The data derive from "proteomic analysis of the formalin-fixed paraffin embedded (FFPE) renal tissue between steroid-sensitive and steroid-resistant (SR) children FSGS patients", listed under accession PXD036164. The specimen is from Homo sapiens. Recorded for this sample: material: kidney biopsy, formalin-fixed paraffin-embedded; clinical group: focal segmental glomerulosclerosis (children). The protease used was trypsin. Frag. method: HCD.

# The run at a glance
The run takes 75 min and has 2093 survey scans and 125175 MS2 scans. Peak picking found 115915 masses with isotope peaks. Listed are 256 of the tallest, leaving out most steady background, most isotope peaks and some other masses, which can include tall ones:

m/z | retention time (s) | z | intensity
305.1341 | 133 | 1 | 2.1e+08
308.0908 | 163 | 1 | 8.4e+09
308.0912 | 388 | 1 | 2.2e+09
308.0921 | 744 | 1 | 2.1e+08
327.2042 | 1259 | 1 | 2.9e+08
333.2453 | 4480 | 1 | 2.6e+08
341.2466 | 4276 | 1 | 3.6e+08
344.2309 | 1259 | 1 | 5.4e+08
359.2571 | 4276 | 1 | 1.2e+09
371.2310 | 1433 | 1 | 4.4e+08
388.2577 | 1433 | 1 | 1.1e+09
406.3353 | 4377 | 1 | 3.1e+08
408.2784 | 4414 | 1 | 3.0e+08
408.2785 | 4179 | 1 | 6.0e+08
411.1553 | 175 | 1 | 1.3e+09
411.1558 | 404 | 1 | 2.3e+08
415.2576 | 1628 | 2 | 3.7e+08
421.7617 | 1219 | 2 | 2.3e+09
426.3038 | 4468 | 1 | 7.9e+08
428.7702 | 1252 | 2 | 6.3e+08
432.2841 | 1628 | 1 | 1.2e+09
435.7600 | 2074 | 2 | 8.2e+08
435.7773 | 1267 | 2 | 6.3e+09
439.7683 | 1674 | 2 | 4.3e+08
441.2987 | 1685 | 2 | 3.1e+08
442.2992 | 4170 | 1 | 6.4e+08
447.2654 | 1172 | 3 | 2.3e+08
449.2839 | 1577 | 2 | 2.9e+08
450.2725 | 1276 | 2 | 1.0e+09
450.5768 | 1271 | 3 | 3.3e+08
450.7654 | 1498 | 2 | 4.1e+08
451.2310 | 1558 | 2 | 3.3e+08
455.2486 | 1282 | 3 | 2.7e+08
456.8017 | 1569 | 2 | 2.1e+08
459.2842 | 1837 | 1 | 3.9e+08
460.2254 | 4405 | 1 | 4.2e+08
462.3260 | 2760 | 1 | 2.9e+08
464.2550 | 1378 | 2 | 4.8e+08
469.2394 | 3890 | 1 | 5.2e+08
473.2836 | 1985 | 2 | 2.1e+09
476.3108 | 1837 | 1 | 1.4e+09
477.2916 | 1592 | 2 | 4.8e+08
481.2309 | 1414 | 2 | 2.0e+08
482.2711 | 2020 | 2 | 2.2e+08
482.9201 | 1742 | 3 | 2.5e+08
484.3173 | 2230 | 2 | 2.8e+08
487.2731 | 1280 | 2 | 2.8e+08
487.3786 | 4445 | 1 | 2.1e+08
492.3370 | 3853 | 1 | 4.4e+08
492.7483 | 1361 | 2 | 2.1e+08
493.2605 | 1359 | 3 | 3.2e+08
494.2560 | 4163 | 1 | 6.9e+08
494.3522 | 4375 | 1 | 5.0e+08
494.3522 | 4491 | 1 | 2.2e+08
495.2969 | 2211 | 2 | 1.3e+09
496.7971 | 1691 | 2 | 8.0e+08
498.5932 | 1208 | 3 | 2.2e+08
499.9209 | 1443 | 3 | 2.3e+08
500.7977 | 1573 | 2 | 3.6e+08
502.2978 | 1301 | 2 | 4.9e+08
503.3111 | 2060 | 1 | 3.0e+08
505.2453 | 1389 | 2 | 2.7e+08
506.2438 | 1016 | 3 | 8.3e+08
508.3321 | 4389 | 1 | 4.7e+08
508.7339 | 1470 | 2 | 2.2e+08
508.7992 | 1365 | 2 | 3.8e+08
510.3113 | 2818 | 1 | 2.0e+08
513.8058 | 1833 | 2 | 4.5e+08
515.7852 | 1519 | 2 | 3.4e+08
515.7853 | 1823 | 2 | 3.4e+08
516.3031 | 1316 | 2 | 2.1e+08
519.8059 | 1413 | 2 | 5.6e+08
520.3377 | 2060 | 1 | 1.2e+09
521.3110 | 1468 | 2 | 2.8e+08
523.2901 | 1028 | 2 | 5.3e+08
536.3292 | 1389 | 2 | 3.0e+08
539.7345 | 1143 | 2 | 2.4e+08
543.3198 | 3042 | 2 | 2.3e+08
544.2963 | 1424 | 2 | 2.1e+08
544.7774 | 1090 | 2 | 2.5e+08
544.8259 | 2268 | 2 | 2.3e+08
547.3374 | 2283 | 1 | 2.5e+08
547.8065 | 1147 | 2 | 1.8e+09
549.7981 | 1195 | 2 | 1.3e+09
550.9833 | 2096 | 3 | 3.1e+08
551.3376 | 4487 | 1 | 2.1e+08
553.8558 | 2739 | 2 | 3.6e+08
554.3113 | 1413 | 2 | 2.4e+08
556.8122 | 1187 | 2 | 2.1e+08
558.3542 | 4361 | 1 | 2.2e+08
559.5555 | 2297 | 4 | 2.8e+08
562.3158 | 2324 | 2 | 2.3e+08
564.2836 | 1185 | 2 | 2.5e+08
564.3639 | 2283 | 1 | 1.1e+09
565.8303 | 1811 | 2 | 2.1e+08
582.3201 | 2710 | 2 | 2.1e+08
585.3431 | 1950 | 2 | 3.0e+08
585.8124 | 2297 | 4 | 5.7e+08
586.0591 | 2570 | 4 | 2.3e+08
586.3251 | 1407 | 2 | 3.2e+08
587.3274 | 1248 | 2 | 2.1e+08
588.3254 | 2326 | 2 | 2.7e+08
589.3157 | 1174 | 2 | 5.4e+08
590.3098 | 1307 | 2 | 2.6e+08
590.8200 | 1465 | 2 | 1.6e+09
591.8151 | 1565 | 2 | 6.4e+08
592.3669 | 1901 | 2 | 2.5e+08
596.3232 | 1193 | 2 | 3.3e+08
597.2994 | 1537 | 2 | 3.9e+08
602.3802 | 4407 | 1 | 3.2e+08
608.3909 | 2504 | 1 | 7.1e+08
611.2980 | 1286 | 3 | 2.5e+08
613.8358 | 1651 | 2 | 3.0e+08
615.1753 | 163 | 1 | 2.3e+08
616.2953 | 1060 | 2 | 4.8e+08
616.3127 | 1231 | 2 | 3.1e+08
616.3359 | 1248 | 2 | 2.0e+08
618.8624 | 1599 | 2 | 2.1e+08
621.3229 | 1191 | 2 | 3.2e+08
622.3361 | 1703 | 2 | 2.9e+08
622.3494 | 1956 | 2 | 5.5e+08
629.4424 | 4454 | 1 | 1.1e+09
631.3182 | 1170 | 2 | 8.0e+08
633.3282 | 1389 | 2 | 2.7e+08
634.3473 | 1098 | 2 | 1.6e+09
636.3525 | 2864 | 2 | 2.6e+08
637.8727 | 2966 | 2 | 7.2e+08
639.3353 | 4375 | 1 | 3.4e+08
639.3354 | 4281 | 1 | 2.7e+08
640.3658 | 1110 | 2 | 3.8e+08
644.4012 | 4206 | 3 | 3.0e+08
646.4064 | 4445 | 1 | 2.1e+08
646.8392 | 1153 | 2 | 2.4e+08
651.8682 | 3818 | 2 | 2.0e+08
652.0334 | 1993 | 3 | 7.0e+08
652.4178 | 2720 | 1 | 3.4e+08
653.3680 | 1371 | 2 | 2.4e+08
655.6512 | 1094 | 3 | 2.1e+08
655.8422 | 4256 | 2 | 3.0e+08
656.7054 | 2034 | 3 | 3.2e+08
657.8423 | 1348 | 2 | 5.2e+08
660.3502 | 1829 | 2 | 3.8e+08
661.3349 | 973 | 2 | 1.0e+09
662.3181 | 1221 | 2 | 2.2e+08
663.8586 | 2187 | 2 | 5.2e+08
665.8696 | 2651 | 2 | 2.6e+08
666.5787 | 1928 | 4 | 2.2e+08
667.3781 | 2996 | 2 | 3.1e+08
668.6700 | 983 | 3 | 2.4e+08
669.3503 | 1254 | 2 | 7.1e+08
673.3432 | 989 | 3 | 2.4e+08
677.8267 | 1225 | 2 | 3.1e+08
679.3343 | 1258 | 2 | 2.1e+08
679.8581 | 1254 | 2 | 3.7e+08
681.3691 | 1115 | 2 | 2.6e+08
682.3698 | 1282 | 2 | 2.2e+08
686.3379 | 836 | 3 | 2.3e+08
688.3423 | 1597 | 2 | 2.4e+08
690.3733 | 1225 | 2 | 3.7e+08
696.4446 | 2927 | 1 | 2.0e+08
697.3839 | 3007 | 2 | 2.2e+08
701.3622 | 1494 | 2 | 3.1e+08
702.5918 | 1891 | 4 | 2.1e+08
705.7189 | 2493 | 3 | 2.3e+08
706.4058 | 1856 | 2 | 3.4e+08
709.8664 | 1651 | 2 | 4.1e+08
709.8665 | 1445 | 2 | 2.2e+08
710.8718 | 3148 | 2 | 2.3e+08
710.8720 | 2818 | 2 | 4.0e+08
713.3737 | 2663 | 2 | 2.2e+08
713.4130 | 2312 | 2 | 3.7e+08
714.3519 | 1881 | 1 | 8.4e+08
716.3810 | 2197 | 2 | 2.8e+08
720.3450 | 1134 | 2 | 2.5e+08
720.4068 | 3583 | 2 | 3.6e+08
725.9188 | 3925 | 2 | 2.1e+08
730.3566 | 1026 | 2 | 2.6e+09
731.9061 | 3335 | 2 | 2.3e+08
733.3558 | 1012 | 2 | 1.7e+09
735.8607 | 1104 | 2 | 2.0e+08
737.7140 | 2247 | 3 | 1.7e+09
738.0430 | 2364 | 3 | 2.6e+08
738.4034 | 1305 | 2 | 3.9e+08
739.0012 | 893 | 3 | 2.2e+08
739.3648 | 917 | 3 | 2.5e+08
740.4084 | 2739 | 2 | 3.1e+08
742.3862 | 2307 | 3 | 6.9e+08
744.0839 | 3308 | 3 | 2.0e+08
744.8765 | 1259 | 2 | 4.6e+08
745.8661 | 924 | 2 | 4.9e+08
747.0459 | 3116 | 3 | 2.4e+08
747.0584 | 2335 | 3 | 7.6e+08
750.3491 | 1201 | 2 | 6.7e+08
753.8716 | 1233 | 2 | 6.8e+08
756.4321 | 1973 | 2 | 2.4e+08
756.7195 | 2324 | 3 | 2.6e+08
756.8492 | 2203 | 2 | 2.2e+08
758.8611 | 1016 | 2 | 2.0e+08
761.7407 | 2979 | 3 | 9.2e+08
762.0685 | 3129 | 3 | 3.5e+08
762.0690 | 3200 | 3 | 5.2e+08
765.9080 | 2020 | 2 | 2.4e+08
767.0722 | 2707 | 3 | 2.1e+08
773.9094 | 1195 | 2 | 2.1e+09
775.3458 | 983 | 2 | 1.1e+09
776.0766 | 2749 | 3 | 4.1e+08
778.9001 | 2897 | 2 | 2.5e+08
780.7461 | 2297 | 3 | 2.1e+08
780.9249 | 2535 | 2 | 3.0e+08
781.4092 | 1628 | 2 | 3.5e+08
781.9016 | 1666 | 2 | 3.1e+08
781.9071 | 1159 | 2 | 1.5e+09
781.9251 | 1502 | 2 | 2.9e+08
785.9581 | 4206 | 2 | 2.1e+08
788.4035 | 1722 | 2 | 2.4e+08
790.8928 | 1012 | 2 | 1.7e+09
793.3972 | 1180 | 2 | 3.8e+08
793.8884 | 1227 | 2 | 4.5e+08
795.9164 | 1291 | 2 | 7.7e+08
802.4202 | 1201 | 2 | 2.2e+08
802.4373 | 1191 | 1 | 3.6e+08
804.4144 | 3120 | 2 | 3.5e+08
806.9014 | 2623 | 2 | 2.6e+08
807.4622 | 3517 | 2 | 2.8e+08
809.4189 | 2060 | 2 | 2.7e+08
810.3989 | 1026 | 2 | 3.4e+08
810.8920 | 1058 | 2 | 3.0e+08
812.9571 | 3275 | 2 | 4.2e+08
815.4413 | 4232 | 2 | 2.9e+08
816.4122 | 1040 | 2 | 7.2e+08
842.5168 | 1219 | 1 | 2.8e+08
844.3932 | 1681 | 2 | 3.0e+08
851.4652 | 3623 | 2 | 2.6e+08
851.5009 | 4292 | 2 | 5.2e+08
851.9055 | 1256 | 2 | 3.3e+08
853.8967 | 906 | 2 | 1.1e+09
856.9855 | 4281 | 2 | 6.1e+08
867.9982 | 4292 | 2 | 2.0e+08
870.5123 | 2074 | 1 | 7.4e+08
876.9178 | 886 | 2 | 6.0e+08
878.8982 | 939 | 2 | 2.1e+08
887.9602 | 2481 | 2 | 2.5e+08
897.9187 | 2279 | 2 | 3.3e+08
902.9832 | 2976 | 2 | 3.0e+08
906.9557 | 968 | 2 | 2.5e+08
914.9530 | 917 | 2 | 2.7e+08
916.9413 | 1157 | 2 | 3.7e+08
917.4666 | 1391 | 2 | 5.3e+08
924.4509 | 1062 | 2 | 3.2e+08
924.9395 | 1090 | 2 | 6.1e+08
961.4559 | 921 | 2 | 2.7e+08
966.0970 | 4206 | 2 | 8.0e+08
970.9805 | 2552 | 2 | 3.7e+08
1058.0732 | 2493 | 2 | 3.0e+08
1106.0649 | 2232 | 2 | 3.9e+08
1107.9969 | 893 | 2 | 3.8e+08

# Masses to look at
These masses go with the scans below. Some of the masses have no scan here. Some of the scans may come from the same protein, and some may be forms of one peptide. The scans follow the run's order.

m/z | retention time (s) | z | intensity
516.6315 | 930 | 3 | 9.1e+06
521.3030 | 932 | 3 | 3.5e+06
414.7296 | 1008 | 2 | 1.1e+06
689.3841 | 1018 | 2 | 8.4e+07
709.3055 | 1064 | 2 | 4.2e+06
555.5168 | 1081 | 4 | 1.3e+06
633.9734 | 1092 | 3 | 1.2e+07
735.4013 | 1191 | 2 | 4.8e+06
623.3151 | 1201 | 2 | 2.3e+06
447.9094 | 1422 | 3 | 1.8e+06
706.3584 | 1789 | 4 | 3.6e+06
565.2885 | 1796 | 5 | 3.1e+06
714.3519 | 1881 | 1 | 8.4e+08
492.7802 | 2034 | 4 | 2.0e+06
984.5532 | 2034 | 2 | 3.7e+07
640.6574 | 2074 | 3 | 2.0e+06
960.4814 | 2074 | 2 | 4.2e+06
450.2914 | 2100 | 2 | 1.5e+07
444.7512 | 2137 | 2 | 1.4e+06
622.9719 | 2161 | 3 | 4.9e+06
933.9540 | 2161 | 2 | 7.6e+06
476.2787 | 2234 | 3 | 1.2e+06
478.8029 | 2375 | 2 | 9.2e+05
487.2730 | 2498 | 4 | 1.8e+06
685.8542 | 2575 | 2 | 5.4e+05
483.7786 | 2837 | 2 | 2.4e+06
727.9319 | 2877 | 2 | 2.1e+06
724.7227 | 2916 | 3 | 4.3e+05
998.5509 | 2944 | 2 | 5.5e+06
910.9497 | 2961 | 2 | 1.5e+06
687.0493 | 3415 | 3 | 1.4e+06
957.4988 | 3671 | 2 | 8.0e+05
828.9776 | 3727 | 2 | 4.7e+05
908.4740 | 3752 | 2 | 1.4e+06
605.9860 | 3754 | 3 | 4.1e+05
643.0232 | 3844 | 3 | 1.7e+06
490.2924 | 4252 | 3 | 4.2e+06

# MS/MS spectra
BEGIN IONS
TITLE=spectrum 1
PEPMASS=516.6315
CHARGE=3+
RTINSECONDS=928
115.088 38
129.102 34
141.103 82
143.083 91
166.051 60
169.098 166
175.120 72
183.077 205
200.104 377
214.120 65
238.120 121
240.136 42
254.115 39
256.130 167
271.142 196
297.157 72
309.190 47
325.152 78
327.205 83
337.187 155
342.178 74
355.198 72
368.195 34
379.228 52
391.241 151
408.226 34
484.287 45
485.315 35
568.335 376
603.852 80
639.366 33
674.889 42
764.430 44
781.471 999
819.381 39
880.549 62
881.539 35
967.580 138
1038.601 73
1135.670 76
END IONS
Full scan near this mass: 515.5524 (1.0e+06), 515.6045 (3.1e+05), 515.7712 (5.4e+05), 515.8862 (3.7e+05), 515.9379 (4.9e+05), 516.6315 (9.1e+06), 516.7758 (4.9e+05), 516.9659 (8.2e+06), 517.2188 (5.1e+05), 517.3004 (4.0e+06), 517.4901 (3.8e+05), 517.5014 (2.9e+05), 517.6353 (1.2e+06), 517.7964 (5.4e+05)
Marked peaks: {"175.120": "y1 +R", "485.315": "y4 +APK[Methyl]", "781.471": "y7 +PAQ", "391.241": "y7^2", "880.549": "y8 +V", "967.580": "y9 +S", "484.287": "y9^2", "1038.601": "y10 +A", "1135.670": "y11 +P", "568.335": "y11^2", "603.852": "y12^2 +A", "639.366": "y13^2 +A", "674.889": "y14^2 +A", "200.104": "b2 +AQ", "271.142": "b3 +A", "342.178": "b4 +A", "764.430": "y7-17", "183.077": "b2-17", "254.115": "b3-17", "325.152": "b4-17", "115.088": "int. AA-28", "141.103": "int. AP-28", "143.083": "int. AA", "169.098": "int. AP", "214.120": "int. AAA", "238.120": "int. PAS-18", "240.136": "int. AAP", "256.130": "int. PAS", "297.157": "int. PAQ", "355.198": "int. PASV", "368.195": "int. PAQA"}
First choice: AQAAAPASVPAQAPK[Methyl]R [0.85]; or something else [0.15]

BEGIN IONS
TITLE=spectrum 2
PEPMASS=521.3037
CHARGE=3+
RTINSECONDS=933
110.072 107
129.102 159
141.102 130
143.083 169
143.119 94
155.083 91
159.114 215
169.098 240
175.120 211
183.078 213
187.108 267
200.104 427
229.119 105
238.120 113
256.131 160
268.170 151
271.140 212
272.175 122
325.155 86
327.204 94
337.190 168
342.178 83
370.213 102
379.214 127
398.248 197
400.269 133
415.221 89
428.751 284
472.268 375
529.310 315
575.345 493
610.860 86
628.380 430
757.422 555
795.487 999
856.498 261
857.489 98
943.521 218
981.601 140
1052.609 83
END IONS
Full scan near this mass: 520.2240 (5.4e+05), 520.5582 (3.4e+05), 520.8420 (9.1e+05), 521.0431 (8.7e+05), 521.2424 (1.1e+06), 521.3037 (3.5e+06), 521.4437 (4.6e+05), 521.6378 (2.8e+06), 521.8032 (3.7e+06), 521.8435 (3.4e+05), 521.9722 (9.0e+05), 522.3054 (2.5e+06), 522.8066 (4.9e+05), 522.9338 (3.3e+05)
Marked peaks: none made
First choice: no reliable match

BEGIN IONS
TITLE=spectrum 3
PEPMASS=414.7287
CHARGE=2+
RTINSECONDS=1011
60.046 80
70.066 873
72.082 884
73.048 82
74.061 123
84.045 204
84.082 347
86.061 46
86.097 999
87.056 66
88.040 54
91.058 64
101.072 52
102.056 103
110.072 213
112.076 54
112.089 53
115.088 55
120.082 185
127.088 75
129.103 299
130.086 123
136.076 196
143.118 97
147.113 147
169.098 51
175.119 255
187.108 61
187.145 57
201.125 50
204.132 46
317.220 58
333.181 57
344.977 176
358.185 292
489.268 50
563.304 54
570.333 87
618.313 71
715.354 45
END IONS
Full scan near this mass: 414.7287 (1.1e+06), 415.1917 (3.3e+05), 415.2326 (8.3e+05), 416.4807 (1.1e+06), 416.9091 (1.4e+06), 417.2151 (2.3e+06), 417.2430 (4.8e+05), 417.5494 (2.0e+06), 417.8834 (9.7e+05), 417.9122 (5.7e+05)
Marked peaks: {"147.113": "y1 +K", "204.132": "y2 +G", "317.220": "y3 +L", "489.268": "y5 +GD", "618.313": "y6 +E", "715.354": "y7 +P", "358.185": "y7^2", "129.103": "y1-18", "130.086": "y1-17", "187.108": "y2-17", "70.066": "immonium P", "84.045": "immonium E-18", "84.082": "immonium K-17", "86.097": "immonium L/I", "88.040": "immonium D", "102.056": "immonium E"}
First choice: LPEGDLGK [0.90]

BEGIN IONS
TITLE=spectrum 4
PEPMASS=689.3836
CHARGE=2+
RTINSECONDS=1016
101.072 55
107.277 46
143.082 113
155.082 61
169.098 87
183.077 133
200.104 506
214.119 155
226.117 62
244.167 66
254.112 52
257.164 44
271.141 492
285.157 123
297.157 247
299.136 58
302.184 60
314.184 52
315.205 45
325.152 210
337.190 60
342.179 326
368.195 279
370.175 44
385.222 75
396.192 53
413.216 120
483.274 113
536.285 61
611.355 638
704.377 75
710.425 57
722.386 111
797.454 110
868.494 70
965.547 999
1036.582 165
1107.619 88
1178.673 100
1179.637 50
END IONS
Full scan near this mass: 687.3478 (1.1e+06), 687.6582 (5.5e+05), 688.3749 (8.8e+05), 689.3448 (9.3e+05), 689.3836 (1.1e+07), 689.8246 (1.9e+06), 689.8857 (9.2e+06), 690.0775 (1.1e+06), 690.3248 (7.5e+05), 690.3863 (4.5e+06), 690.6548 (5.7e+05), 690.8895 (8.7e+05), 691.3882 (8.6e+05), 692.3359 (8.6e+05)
Compared with scan 1, this peptide measures about 170.12 Da lighter. Shared peaks include scan 1's b2, b3 and b4. Moved by the same mass: that scan's y7 to 611.355 (y6 here), y8 to 710.425 (y7 here), y9 to 797.454 (y8 here), y10 to 868.494 (y9 here), y11 to 965.547 (y10 here).
Marked peaks: {"244.167": "y2 +PK", "315.205": "y3 +A", "611.355": "y6 +PAQ", "710.425": "y7 +V", "797.454": "y8 +S", "868.494": "y9 +A", "965.547": "y10 +P", "483.274": "y10^2", "1036.582": "y11 +A", "1107.619": "y12 +A", "200.104": "b2 +AQ", "271.141": "b3 +A", "342.179": "b4 +A", "413.216": "b5 +A", "183.077": "b2-17", "254.112": "b3-17", "325.152": "b4-17", "396.192": "b5-17", "314.184": "a4", "385.222": "a5", "143.082": "int. AA", "169.098": "int. AP", "214.119": "int. AAA", "297.157": "int. PAQ", "368.195": "int. PAQA", "101.072": "immonium Q"}
First choice: AQAAAPASVPAQAPK [0.99]

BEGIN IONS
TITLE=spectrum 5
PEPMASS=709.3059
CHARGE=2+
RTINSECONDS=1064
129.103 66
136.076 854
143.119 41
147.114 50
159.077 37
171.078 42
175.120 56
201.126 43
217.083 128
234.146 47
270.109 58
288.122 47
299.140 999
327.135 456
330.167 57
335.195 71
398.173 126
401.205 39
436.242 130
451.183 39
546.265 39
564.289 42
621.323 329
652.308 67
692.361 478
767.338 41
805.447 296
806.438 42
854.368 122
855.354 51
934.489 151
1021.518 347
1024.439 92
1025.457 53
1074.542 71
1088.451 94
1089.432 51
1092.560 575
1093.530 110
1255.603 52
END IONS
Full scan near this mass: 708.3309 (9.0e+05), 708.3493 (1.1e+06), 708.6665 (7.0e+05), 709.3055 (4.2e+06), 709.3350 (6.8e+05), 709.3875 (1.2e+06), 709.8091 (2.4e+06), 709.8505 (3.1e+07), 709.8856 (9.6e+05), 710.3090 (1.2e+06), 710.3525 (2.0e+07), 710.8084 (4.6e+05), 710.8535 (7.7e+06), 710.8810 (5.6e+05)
Marked peaks: {"175.120": "y1 +R", "652.308": "y5", "767.338": "y6 +D", "854.368": "y7 +S", "217.083": "b2 +TD", "330.167": "b3 +I", "1024.439": "y9-64"}
First choice: TDISM[Oxidation]SDFENSR [0.90]
Probably mixed in: YYASEIAGQTTSK (2+, m/z 709.85): y1 147.114, y2 234.146, b2 327.135, y3 335.195, b3 398.173, y4 436.242, y6 621.323, y7 692.361, y8 805.447, y9 934.489, y10 1021.518, y11 1092.560

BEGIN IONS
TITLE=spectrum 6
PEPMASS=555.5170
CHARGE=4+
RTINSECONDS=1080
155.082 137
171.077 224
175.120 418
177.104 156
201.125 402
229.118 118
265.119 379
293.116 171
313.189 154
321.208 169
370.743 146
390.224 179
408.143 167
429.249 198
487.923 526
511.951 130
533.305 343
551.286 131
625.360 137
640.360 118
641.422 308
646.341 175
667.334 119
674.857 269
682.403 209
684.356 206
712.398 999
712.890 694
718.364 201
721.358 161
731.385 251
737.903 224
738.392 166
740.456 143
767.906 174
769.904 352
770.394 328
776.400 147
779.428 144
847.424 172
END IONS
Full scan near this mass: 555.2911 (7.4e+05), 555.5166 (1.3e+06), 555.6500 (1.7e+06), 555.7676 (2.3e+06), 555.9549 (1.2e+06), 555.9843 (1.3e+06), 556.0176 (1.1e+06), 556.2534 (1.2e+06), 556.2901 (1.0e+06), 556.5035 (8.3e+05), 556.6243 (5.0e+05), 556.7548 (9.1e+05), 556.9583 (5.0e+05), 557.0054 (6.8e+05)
Marked peaks: {"175.120": "y1 +R", "641.422": "y5", "321.208": "y5^2", "370.743": "y6^2 +V", "721.358": "y12^2", "769.904": "y13^2 +P", "293.116": "b2 +YE", "408.143": "b3 +D", "265.119": "a2"}
First choice: YEDIC[Carbamidomethyl]PSTHNM[Oxidation]DVPNIK[Methyl]R [0.35]; or something else [0.65]

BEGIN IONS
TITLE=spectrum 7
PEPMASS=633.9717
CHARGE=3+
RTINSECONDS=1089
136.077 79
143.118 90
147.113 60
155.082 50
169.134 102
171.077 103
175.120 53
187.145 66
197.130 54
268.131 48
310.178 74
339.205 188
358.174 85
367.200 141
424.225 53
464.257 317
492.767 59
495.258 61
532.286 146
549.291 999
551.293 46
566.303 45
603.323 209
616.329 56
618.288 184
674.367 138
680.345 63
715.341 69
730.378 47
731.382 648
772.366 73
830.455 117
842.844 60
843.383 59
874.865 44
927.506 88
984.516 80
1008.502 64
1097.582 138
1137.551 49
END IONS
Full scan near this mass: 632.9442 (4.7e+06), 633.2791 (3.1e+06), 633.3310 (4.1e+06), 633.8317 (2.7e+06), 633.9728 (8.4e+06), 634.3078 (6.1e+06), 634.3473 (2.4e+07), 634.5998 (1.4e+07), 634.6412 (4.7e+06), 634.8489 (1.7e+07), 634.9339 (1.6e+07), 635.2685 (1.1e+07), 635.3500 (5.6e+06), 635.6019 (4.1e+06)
Marked peaks: none made
First choice: no peptide assigned

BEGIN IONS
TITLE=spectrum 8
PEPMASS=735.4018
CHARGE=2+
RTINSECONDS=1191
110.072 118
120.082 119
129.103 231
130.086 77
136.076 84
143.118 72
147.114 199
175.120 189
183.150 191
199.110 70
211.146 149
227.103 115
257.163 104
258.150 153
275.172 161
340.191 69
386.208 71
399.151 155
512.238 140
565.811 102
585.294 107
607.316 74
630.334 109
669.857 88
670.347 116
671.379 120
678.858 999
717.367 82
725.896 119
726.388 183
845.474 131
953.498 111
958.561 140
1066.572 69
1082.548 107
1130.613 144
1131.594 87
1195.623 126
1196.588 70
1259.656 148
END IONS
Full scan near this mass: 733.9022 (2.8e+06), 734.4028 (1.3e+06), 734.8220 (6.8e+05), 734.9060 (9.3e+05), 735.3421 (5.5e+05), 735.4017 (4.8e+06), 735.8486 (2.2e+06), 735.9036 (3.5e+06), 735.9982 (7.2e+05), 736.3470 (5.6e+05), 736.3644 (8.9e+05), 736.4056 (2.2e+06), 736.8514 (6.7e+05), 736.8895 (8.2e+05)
Relative to scan 3, this peptide measures about 641.35 Da heavier. Shared peaks include scan 3's y1. Moved by the same mass, divided by the ion's charge: scan 3's y2 to 845.474 (y7 here), y3 to 958.561 (y8 here), y5 to 1130.613 (y10 here), y6 to 1259.656 (y11 here), y7^2 to 678.858 (y12^2 here).
Marked peaks: {"147.114": "y1 +K", "275.172": "y2 +Q", "845.474": "y7", "958.561": "y8 +L", "1130.613": "y10 +GD", "565.811": "y10^2", "1259.656": "y11 +E", "630.334": "y11^2", "678.858": "y12^2 +P", "211.146": "b2 +LP", "340.191": "b3 +E", "512.238": "b5 +GD", "953.498": "b9", "1195.623": "b11 +IE", "129.103": "y1-18", "130.086": "y1-17", "257.163": "y2-18", "258.150": "y2-17", "386.208": "y3-18", "669.857": "y12-18^2", "670.347": "y12-17^2", "607.316": "b6-18", "183.150": "a2", "726.388": "precursor-18^2", "199.110": "int. PE-28", "227.103": "int. PE", "399.151": "int. PEGD"}
First choice: LPEGDLGK[Methyl]EIEQK [0.65]; or LPEGDLGKE[Methyl]IEQK [0.25]
Too few site-determining ions to place the modification firmly.

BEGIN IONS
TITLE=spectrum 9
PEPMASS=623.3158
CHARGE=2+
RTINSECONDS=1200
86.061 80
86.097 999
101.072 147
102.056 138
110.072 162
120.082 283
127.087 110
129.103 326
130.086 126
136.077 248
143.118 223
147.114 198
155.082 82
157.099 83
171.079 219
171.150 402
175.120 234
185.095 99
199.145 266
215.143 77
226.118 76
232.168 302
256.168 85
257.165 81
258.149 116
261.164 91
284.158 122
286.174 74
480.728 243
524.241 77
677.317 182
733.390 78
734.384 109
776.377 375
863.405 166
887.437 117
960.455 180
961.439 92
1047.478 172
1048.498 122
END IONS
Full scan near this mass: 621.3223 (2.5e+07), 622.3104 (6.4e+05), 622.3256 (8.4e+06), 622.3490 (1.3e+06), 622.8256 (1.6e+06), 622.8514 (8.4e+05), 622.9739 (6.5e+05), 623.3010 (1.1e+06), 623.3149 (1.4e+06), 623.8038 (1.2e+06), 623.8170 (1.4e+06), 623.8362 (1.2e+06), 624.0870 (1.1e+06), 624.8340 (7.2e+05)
Marked peaks: {"147.114": "y1 +K", "677.317": "y6", "863.405": "y7 +W", "960.455": "y8 +P", "480.728": "y8^2", "1047.478": "y9 +S", "524.241": "y9^2", "199.145": "b2 +VV", "286.174": "b3 +S", "129.103": "y1-18", "130.086": "y1-17", "171.150": "a2"}
First choice: VVSPWNSE[Methyl]DAK [0.25]; or VVSPWNSED[Methyl]AK [0.20]; or something else [0.55]
Too few site-determining ions to place the modification firmly.

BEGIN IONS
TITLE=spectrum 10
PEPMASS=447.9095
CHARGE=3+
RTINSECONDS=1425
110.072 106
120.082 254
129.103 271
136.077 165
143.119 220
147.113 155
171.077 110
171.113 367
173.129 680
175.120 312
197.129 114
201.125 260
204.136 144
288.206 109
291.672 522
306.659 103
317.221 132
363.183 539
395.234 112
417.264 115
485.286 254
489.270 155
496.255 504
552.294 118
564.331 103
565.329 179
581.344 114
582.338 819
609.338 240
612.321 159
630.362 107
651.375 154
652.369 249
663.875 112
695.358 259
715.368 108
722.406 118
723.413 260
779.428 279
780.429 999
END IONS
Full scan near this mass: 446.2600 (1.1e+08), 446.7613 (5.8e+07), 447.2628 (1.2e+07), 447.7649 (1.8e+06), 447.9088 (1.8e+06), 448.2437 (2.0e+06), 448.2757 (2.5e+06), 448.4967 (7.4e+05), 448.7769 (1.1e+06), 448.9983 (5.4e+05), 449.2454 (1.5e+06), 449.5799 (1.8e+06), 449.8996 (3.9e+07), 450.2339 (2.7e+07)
Compared with scan 3, the neutral mass is about 513.26 Da heavier. Recurring here: scan 3's y1, y2, y3, y5 and y7.
Marked peaks: {"147.113": "y1 +K", "204.136": "y2 +G", "317.221": "y3 +L", "489.270": "y5 +GD", "715.368": "y7 +PE", "129.103": "y1-18", "496.255": "b4-18", "609.338": "b5-18"}
First choice: EDLRLPEGDLGK [0.90]

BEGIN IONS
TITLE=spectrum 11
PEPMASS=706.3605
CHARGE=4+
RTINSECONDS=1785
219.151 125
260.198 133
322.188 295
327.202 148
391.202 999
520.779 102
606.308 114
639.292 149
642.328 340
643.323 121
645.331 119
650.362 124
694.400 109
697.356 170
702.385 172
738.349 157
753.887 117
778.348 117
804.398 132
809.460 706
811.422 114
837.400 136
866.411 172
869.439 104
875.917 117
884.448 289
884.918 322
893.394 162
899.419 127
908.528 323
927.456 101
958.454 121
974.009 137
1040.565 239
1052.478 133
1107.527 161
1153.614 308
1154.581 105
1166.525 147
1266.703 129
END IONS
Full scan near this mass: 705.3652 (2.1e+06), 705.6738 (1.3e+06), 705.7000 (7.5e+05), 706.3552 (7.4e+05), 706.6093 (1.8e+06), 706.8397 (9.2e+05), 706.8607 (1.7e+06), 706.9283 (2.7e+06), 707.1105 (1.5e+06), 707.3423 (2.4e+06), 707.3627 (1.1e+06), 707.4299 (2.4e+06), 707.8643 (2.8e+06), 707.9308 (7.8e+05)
Marked peaks: none made
First choice: no peptide assigned

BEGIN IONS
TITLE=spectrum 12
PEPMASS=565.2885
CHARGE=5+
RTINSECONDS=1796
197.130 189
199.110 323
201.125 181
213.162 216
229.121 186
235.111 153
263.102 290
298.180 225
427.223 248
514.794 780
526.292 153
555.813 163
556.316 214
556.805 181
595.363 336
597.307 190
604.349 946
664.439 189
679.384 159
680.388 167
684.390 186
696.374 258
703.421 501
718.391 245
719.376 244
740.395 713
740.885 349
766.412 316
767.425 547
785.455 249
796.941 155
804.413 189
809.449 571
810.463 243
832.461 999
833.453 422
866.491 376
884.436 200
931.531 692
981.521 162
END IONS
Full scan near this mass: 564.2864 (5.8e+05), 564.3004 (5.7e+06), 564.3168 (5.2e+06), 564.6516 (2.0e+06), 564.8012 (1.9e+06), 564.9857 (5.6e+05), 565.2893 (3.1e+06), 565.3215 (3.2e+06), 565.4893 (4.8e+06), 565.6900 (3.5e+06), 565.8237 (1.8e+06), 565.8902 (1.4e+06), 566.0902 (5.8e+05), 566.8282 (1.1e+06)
Marked peaks: {"664.439": "y5", "804.413": "y13^2", "884.436": "y14^2 +C[Carbamidomethyl]", "213.162": "b2 +LV", "595.363": "b5 +RPE", "298.180": "b5^2", "809.449": "b7 +VD"}
First choice: LVRPEVDVM[Oxidation]C[Carbamidomethyl]TAFHDNEETFLK[Dimethyl]K [0.35]; or something else [0.65]

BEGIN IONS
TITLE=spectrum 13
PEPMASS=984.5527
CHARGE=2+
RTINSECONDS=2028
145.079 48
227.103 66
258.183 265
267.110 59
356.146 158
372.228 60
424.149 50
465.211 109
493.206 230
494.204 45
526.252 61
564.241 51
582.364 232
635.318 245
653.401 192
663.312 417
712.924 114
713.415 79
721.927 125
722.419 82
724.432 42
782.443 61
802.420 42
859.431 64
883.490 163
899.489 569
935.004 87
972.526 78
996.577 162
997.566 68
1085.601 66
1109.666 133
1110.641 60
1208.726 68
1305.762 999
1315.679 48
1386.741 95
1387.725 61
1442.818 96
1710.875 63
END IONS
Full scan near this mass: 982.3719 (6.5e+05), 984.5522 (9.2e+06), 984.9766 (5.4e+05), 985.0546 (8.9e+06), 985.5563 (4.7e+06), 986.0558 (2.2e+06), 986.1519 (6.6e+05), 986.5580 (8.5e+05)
Marked peaks: {"1208.726": "y11", "1305.762": "y12 +P", "653.401": "y12^2", "1442.818": "y13 +H", "721.927": "y13^2", "899.489": "y16^2 +PEE", "935.004": "y17^2 +A", "526.252": "b5", "663.312": "b6 +H", "712.924": "y13-18^2", "713.415": "y13-17^2", "635.318": "a6", "227.103": "int. PE", "267.110": "int. EH", "356.146": "int. PEE", "493.206": "int. PEEH"}
First choice: VAPEEHPILLTEAPLNPK [0.90]

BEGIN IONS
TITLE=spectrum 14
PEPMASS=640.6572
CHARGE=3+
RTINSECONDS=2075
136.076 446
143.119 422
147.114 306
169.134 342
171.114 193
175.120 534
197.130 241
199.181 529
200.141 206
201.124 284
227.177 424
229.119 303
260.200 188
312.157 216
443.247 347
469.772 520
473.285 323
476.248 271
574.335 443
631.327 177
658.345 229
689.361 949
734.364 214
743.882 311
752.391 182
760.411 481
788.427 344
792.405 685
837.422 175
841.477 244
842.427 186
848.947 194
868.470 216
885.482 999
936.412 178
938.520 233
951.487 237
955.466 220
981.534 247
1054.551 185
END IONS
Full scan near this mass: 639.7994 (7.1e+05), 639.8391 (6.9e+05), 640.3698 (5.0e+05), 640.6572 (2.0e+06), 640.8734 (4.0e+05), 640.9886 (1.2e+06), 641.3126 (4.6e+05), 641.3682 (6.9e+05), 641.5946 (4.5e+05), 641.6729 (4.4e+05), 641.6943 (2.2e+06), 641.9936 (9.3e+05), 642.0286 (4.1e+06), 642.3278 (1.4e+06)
Marked peaks: {"175.120": "y1 +R", "473.285": "y5", "574.335": "y6 +T", "689.361": "y7 +D", "788.427": "y8 +V", "885.482": "y9 +P", "443.247": "y9^2", "171.114": "b2 +GL", "936.412": "b9", "868.470": "y9-17", "143.119": "a2", "312.157": "int. DVP"}
First choice: GLLSDSM[Oxidation]TDVPVDTGVAAR [0.90]

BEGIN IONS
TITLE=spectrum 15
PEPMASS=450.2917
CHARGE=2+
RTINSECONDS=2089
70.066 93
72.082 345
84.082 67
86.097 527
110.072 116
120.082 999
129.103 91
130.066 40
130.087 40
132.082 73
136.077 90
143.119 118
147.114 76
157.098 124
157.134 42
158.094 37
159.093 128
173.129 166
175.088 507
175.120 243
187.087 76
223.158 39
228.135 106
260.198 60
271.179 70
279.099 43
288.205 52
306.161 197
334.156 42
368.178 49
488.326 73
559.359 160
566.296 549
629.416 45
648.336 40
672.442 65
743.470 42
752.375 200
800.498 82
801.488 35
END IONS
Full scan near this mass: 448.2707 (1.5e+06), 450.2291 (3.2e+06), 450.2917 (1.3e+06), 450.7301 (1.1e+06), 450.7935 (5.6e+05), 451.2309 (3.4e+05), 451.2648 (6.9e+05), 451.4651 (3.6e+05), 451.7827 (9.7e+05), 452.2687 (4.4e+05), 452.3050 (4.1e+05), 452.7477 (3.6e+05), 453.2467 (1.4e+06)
Marked peaks: {"175.120": "y1 +R", "288.205": "y2 +I", "488.326": "y4 +SL", "559.359": "y5 +A", "672.442": "y6 +L", "743.470": "y7 +A", "800.498": "y8 +G", "157.098": "b2 +VG", "228.135": "b3 +A", "158.094": "y1-17", "271.179": "y2-17", "129.103": "a2", "72.082": "immonium V", "86.097": "immonium L/I"}
First choice: VGALASLIR [0.99]

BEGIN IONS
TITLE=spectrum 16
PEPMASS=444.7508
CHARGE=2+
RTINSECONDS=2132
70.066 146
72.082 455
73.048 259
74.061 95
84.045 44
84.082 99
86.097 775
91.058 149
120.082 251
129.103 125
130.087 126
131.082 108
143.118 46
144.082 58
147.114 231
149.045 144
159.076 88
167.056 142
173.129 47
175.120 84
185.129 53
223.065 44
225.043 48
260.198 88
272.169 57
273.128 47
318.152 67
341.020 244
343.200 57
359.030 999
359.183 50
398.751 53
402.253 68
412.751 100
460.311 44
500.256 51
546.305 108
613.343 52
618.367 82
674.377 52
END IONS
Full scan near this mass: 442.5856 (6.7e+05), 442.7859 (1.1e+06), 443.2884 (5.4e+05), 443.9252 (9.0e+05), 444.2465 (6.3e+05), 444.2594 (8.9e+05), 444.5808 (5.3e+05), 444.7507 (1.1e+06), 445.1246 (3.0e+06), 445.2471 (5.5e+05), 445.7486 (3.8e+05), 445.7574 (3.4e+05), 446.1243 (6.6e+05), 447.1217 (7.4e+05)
Marked peaks: none made
First choice: no confident match

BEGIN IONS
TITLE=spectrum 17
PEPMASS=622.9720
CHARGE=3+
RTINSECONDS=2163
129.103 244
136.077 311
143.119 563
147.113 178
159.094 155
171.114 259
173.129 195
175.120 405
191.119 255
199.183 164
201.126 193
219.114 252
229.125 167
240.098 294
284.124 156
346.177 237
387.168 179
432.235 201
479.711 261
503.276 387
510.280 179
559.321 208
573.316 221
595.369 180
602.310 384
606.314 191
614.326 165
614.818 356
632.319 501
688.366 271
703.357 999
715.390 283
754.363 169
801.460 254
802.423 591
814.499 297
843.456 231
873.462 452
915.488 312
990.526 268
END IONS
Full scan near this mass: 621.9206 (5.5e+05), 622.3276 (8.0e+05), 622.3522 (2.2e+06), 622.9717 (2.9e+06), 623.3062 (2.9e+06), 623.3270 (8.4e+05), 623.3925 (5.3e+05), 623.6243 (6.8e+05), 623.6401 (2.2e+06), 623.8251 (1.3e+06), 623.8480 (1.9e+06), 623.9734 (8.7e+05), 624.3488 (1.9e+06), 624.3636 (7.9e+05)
Marked peaks: {"175.120": "y1 +R", "432.235": "y3 +WA", "503.276": "y4 +A", "632.319": "y5 +E", "703.357": "y6 +A", "802.423": "y7 +V", "873.462": "y8 +A", "171.114": "b2 +AV", "143.119": "a2", "173.129": "int. LS-28", "201.126": "int. LS", "387.168": "int. EAW", "159.094": "immonium W"}
First choice: AVC[Carbamidomethyl]M[Oxidation]LSNTTAVAEAWAR [0.99]

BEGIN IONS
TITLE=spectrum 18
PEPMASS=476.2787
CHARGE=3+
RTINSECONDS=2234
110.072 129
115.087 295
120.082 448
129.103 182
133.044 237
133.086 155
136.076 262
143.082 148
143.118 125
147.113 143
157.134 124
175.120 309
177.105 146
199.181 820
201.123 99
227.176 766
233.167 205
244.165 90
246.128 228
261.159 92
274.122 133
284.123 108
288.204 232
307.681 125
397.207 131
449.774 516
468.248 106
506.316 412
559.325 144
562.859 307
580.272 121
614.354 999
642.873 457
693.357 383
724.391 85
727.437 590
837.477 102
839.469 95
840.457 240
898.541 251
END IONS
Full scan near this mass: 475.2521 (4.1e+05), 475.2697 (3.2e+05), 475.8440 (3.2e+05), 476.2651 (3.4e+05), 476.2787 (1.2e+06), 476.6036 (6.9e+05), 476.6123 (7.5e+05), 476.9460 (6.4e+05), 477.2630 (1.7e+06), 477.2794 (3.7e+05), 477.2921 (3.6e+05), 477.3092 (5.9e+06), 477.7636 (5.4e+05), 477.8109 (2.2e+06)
Marked peaks: {"175.120": "y1 +R", "288.204": "y2 +L", "898.541": "y7", "449.774": "y7^2", "506.316": "y8^2 +L", "562.859": "y9^2 +L", "642.873": "y10^2 +C[Carbamidomethyl]", "143.082": "b2 +AA", "115.087": "a2", "133.044": "immonium C(cam)"}
First choice: AAC[Carbamidomethyl]LLPK[Dimethyl]LDELR [0.85]; or something else [0.15]

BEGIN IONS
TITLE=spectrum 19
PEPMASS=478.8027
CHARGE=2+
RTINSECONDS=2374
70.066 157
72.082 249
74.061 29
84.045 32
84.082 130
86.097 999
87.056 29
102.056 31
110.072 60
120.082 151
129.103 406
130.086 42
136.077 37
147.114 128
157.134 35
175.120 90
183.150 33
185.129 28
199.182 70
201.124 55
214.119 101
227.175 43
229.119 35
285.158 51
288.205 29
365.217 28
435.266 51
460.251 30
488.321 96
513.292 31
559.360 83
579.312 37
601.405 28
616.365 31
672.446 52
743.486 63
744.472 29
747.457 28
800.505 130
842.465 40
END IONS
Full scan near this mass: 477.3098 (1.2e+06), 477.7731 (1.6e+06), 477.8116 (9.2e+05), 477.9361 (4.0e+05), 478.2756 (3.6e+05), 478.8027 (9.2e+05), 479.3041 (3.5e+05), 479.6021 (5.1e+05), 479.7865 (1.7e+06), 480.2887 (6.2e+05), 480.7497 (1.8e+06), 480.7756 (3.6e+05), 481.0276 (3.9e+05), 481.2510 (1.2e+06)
Relative to scan 15, the neutral mass is about 57.02 Da heavier. Shared peaks include that scan's y1, y2, y4, y5, y6, y7 and y8. Shifted by that mass: scan 15's b2 to 214.119, b3 to 285.158.
Marked peaks: {"175.120": "y1 +R", "288.205": "y2 +I", "488.321": "y4 +SL", "559.360": "y5 +A", "672.446": "y6 +L", "743.486": "y7 +A", "800.505": "y8 +G", "214.119": "b2 +[Carbamidomethyl]-VG", "285.158": "b3 +A", "129.103": "a1", "157.134": "int. AL-28", "185.129": "int. AL", "199.182": "int. LI-28", "201.124": "int. SL", "227.175": "int. LI", "72.082": "immonium V", "86.097": "immonium L/I"}
First choice: [Carbamidomethyl]-VGALASLIR [0.85]; or something else [0.15]

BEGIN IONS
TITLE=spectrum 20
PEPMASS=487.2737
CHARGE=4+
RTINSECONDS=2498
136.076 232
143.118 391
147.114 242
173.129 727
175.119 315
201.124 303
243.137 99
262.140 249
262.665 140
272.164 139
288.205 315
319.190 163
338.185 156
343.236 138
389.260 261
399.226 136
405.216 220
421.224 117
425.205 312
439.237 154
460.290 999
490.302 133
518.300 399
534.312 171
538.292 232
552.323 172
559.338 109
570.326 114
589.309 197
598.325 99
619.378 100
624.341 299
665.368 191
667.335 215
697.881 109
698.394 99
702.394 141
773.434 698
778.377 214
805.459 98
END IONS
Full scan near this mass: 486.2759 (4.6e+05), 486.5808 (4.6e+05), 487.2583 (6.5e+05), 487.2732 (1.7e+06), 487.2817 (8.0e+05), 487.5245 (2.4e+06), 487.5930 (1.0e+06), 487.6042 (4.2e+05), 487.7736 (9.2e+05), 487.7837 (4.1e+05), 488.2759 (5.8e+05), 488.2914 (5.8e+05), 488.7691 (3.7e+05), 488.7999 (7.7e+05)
Marked peaks: none made
First choice: unidentified

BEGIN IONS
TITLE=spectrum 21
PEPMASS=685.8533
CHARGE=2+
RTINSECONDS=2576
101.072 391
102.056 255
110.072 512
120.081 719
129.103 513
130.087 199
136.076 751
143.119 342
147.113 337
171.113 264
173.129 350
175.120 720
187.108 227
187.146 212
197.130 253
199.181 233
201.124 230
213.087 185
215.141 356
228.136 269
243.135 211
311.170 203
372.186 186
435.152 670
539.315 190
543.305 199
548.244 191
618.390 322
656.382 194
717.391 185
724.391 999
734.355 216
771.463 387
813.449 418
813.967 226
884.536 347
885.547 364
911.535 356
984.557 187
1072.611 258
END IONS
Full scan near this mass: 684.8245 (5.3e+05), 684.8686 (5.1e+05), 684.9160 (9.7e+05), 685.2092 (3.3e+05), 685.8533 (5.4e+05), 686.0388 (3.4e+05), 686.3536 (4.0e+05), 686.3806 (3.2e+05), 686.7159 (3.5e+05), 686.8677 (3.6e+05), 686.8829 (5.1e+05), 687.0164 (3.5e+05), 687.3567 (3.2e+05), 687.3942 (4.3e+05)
Marked peaks: none made
First choice: no confident match

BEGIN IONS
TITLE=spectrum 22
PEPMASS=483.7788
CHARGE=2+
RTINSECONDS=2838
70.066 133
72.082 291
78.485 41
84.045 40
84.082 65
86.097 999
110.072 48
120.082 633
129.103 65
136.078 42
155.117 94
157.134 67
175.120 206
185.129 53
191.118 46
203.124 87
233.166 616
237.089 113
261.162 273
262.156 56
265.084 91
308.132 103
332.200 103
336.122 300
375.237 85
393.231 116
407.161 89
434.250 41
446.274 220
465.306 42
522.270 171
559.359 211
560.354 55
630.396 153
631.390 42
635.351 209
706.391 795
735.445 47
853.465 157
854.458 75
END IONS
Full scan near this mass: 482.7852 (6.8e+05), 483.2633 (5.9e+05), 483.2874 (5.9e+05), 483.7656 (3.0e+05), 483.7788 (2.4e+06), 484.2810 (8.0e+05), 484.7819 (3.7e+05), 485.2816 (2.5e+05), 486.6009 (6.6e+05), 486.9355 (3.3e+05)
Marked peaks: {"175.120": "y1 +R", "393.231": "y3 +FA", "522.270": "y4 +E", "635.351": "y5 +L", "706.391": "y6 +A", "853.465": "y7 +F", "261.162": "b2 +LF", "332.200": "b3 +A", "233.166": "a2", "157.134": "int. AL-28", "185.129": "int. AL", "84.045": "immonium E-18", "86.097": "immonium L/I", "120.082": "immonium F"}
First choice: LFALEFAR [0.99]

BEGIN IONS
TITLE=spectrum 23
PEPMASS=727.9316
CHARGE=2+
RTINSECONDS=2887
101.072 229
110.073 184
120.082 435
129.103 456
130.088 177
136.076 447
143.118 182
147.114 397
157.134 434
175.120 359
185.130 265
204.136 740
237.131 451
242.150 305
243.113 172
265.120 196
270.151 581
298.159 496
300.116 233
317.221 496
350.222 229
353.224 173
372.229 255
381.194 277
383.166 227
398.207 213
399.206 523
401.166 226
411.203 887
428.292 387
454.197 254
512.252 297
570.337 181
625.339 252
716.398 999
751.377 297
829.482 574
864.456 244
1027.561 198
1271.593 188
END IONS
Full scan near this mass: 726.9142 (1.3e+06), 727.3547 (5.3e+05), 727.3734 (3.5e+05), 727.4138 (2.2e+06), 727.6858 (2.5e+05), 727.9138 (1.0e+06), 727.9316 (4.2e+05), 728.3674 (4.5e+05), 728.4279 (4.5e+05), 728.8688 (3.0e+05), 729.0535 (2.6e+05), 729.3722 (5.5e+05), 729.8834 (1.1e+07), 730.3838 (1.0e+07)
Marked peaks: none made
First choice: no peptide assigned

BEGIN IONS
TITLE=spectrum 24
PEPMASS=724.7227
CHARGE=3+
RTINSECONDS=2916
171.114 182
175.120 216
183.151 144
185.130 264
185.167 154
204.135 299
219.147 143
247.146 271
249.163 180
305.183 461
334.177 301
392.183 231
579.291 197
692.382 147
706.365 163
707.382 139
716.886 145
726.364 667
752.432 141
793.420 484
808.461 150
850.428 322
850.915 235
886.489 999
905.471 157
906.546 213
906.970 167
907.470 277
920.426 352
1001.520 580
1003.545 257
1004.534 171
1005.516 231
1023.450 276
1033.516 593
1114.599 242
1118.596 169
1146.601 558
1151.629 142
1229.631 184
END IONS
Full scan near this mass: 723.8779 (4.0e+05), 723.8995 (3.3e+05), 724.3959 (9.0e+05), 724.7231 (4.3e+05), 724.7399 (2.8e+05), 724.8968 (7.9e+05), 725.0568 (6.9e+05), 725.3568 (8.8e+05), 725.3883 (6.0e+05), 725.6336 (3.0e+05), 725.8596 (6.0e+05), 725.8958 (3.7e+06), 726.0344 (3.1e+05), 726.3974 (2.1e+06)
Marked peaks: {"175.120": "y1 +R", "808.461": "y7", "850.428": "y15^2", "906.970": "y16^2 +L", "247.146": "b2 +VF", "905.471": "y8-18", "219.147": "a2", "907.470": "y16^2 13C"}
First choice: VFLLGEEVAQYDGAYK[Dimethyl]VSR [0.35]; or something else [0.65]

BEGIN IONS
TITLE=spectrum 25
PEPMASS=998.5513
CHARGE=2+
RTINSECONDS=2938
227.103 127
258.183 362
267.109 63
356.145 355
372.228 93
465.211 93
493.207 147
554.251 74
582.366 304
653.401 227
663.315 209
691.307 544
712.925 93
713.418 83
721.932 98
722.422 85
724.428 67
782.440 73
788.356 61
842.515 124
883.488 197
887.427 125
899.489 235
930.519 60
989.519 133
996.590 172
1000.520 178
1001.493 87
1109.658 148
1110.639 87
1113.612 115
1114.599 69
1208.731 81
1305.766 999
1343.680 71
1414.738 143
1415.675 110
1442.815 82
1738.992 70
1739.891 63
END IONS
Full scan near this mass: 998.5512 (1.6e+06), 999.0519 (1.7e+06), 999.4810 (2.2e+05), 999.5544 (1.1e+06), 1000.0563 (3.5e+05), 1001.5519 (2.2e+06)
Marked peaks: none made
First choice: no confident match

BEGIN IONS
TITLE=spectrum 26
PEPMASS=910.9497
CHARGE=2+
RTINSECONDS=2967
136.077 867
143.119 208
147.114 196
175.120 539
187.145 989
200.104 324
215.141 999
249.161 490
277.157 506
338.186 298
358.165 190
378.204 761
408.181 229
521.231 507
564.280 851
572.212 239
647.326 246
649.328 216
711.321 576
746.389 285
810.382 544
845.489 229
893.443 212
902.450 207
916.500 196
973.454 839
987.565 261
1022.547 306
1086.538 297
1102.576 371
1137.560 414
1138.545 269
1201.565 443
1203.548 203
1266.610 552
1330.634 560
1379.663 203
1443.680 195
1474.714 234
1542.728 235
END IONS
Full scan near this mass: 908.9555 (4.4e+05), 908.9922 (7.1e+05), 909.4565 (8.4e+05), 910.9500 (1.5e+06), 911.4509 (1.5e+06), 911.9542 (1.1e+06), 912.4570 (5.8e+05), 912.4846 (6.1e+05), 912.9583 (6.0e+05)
Marked peaks: {"175.120": "y1 +R", "338.186": "y2 +Y", "564.280": "y4 +PE", "711.321": "y5 +M[Oxidation]", "810.382": "y6 +V", "973.454": "y7 +Y", "1086.538": "y8 +I", "1201.565": "y9 +D", "1443.680": "y11 +LE", "215.141": "b2 +TI", "378.204": "b3 +Y", "746.389": "y6-64", "1137.560": "y9-64", "1266.610": "y10-64", "187.145": "a2", "902.450": "precursor-17^2", "249.161": "int. IY-28", "277.157": "int. IY", "358.165": "int. LED", "521.231": "int. YLED", "136.077": "immonium Y"}
First choice: TIYLEDIYVM[Oxidation]PEYR [0.99]

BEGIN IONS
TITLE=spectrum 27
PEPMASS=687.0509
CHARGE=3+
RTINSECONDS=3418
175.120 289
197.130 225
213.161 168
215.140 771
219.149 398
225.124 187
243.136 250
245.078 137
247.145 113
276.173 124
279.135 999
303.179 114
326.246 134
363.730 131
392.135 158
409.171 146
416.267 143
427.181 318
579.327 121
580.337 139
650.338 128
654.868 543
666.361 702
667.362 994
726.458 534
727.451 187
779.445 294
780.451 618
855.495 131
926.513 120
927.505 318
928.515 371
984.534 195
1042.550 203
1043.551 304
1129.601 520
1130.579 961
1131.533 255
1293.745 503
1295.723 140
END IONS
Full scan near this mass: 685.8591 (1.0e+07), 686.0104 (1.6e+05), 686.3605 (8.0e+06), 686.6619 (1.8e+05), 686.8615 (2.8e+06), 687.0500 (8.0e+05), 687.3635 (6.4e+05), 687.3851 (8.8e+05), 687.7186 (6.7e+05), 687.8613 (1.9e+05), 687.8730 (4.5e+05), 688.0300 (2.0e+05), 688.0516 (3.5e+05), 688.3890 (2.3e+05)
Marked peaks: none made
First choice: unknown

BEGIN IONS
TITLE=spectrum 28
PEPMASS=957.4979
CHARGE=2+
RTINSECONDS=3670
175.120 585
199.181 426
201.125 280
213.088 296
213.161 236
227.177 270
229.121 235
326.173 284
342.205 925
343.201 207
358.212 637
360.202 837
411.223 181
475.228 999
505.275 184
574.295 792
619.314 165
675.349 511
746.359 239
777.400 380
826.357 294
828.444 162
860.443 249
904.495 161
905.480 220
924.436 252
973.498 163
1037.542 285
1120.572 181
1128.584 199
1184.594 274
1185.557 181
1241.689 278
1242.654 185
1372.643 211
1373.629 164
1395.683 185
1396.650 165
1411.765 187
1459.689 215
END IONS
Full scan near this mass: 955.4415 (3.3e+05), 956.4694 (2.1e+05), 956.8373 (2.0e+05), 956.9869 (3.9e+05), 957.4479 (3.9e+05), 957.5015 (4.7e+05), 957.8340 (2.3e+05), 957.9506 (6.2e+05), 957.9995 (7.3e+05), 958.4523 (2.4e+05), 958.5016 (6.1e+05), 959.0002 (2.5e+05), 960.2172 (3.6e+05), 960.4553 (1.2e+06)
Marked peaks: {"358.212": "y3 +PNK", "505.275": "y4 +F", "619.314": "y5 +N", "777.400": "y7 +GT", "924.436": "y8 +M[Oxidation]", "1184.594": "y10 +FL", "1372.643": "y12 +ST", "1459.689": "y13 +S", "227.177": "b2 +IL", "342.205": "b3 +D", "199.181": "a2"}
First choice: ILDLSSTFLM[Oxidation]GTNFPNK [0.99]

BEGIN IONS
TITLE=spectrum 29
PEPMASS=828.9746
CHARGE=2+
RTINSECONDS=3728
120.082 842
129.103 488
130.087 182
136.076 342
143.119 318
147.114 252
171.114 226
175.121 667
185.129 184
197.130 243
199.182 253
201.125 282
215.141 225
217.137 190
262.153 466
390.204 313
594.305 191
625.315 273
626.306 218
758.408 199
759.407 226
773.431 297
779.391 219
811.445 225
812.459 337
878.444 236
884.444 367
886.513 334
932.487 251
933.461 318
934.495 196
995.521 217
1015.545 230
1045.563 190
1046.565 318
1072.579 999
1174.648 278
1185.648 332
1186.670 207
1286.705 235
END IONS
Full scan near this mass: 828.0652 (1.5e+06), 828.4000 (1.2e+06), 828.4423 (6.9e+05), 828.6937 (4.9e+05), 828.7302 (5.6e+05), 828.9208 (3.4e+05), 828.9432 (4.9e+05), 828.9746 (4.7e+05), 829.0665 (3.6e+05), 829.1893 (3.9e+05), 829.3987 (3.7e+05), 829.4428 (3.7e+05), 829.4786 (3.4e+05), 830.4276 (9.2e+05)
Marked peaks: {"175.121": "y1 +R", "262.153": "y2 +S", "773.431": "y6", "886.513": "y7 +L", "1015.545": "y8 +E", "1072.579": "y9 +G", "1185.648": "y10 +L", "1286.705": "y11 +T", "171.114": "b2 +LG", "143.119": "a2"}
First choice: LGLSTLGELK[Formyl]QNLSR [0.85]; or something else [0.15]

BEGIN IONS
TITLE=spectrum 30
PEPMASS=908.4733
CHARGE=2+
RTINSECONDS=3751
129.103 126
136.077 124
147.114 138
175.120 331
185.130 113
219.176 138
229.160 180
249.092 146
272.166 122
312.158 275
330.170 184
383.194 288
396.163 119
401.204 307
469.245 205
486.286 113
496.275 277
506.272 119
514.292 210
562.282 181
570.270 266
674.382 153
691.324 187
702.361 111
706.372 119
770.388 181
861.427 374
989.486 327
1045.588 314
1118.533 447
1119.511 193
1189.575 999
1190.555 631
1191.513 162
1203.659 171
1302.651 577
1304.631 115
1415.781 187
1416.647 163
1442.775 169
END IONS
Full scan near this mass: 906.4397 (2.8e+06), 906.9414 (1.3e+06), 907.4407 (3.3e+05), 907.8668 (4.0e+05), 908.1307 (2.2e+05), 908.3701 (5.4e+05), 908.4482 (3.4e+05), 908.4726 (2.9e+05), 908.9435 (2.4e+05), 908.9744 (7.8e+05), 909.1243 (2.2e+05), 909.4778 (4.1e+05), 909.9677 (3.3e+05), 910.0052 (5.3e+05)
Marked peaks: {"175.120": "y1 +R", "562.282": "y4 +NSW", "691.324": "y5 +E", "861.427": "y7 +GL", "989.486": "y8 +Q", "1118.533": "y9 +E", "1189.575": "y10 +A", "1302.651": "y11 +I", "330.170": "b3 +ESL", "401.204": "b4 +A", "514.292": "b5 +L", "312.158": "b3-18", "383.194": "b4-18", "496.275": "b5-18", "185.130": "int. LA"}
First choice: ESLALIAEQGLENSWR [0.99]

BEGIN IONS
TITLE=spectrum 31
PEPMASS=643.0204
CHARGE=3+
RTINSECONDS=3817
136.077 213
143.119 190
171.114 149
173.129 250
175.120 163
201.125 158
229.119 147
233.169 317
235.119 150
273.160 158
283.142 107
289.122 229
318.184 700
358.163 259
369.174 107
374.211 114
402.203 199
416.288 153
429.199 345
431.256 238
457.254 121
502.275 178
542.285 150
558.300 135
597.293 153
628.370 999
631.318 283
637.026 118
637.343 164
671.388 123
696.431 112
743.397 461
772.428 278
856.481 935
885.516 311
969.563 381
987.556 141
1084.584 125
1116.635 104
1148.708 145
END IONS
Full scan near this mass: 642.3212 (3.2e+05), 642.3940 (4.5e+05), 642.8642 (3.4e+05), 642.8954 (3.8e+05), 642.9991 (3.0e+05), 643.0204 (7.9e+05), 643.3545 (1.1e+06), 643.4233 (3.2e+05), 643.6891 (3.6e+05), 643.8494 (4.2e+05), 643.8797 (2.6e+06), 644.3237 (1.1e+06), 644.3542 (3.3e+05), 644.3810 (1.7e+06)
Marked peaks: none made
First choice: none found

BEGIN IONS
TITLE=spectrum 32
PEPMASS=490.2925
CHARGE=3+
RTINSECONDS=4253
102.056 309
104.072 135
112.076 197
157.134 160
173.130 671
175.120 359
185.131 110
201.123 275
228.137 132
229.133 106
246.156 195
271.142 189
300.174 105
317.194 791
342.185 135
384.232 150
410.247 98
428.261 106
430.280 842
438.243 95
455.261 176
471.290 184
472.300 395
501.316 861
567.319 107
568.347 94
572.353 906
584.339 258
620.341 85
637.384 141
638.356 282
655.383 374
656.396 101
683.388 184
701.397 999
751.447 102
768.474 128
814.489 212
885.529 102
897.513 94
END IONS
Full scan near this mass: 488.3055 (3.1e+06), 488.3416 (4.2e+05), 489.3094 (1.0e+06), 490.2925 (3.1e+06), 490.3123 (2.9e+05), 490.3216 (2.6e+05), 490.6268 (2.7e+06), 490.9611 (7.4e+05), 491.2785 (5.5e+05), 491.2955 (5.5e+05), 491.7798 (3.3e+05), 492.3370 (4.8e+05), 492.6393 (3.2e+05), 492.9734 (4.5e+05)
Marked peaks: none made
First choice: no confident match

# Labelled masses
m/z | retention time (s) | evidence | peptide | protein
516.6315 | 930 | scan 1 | AQAAAPASVPAQAPK[Methyl]R | RPL29
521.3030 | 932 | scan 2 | unknown | -
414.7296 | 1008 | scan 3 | LPEGDLGK | EIF5A (or a close relative)
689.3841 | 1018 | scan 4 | AQAAAPASVPAQAPK | RPL29
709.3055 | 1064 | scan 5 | TDISM[Oxidation]SDFENSR | PIGR
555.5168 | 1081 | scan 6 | YEDIC[Carbamidomethyl]PSTHNM[Oxidation]DVPNIK[Methyl]R (only a guess) | EIF5A (or a close relative), if the peptide is right
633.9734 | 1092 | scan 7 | unknown | -
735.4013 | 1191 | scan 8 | LPEGDLGK[Methyl]EIEQK (site uncertain) | EIF5A (or a close relative)
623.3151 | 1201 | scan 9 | VVSPWNSE[Methyl]DAK (only a guess) | PDHB, if the peptide is right
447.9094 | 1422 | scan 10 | EDLRLPEGDLGK | EIF5A (or a close relative)
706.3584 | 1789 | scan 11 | unknown | -
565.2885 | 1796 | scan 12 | LVRPEVDVM[Oxidation]C[Carbamidomethyl]TAFHDNEETFLK[Dimethyl]K (only a guess) | ALB, if the peptide is right
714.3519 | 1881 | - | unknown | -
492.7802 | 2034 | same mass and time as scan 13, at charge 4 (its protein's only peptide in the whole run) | VAPEEHPILLTEAPLNPK | POTEE (or a close relative) (rests on one peptide)
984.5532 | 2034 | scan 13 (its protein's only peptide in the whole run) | VAPEEHPILLTEAPLNPK | POTEE (or a close relative) (rests on one peptide)
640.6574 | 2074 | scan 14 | GLLSDSM[Oxidation]TDVPVDTGVAAR | TPD52L2
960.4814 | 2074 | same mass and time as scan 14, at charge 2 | GLLSDSM[Oxidation]TDVPVDTGVAAR | TPD52L2
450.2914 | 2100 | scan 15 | VGALASLIR | CPQ
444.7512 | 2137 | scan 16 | unknown | -
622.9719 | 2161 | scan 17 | AVC[Carbamidomethyl]M[Oxidation]LSNTTAVAEAWAR | TUBA1C
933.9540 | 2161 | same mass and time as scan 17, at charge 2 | AVC[Carbamidomethyl]M[Oxidation]LSNTTAVAEAWAR | TUBA1C
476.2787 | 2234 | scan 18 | AAC[Carbamidomethyl]LLPK[Dimethyl]LDELR | ALB
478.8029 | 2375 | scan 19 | [Carbamidomethyl]-VGALASLIR | CPQ
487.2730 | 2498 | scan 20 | unknown | -
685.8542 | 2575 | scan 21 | unknown | -
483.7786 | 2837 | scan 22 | LFALEFAR | RDH10
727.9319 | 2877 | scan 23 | unknown | -
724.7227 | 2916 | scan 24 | VFLLGEEVAQYDGAYK[Dimethyl]VSR (only a guess) | PDHB, if the peptide is right
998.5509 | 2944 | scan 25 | unknown | -
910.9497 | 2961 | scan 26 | TIYLEDIYVM[Oxidation]PEYR | SAT2
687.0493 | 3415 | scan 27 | unknown | -
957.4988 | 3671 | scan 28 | ILDLSSTFLM[Oxidation]GTNFPNK | MIPEP
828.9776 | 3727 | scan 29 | LGLSTLGELK[Formyl]QNLSR | TPD52L2
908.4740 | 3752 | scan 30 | ESLALIAEQGLENSWR | AGXT
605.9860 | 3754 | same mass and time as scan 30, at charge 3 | ESLALIAEQGLENSWR | AGXT
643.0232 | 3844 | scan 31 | unknown | -
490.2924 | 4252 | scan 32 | unknown | -

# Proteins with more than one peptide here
- Scans 1 and 4: 2 peptides of Large ribosomal subunit protein eL29 (RPL29, P47914). These scans cover residues 135-150 of its 159 residues.
- Scans 3, 8 and 10: 3 peptides of Eukaryotic translation initiation factor 5A-1 (EIF5A, P63241). These scans cover residues 110-126 of its 154 residues. Each could also come from a close relative. Scan 6 may belong here too.
- Scans 14 and 29: 2 peptides of Tumor protein D54 (TPD52L2, O43399). These scans cover residues 16-34 and 81-95 of its 206 residues.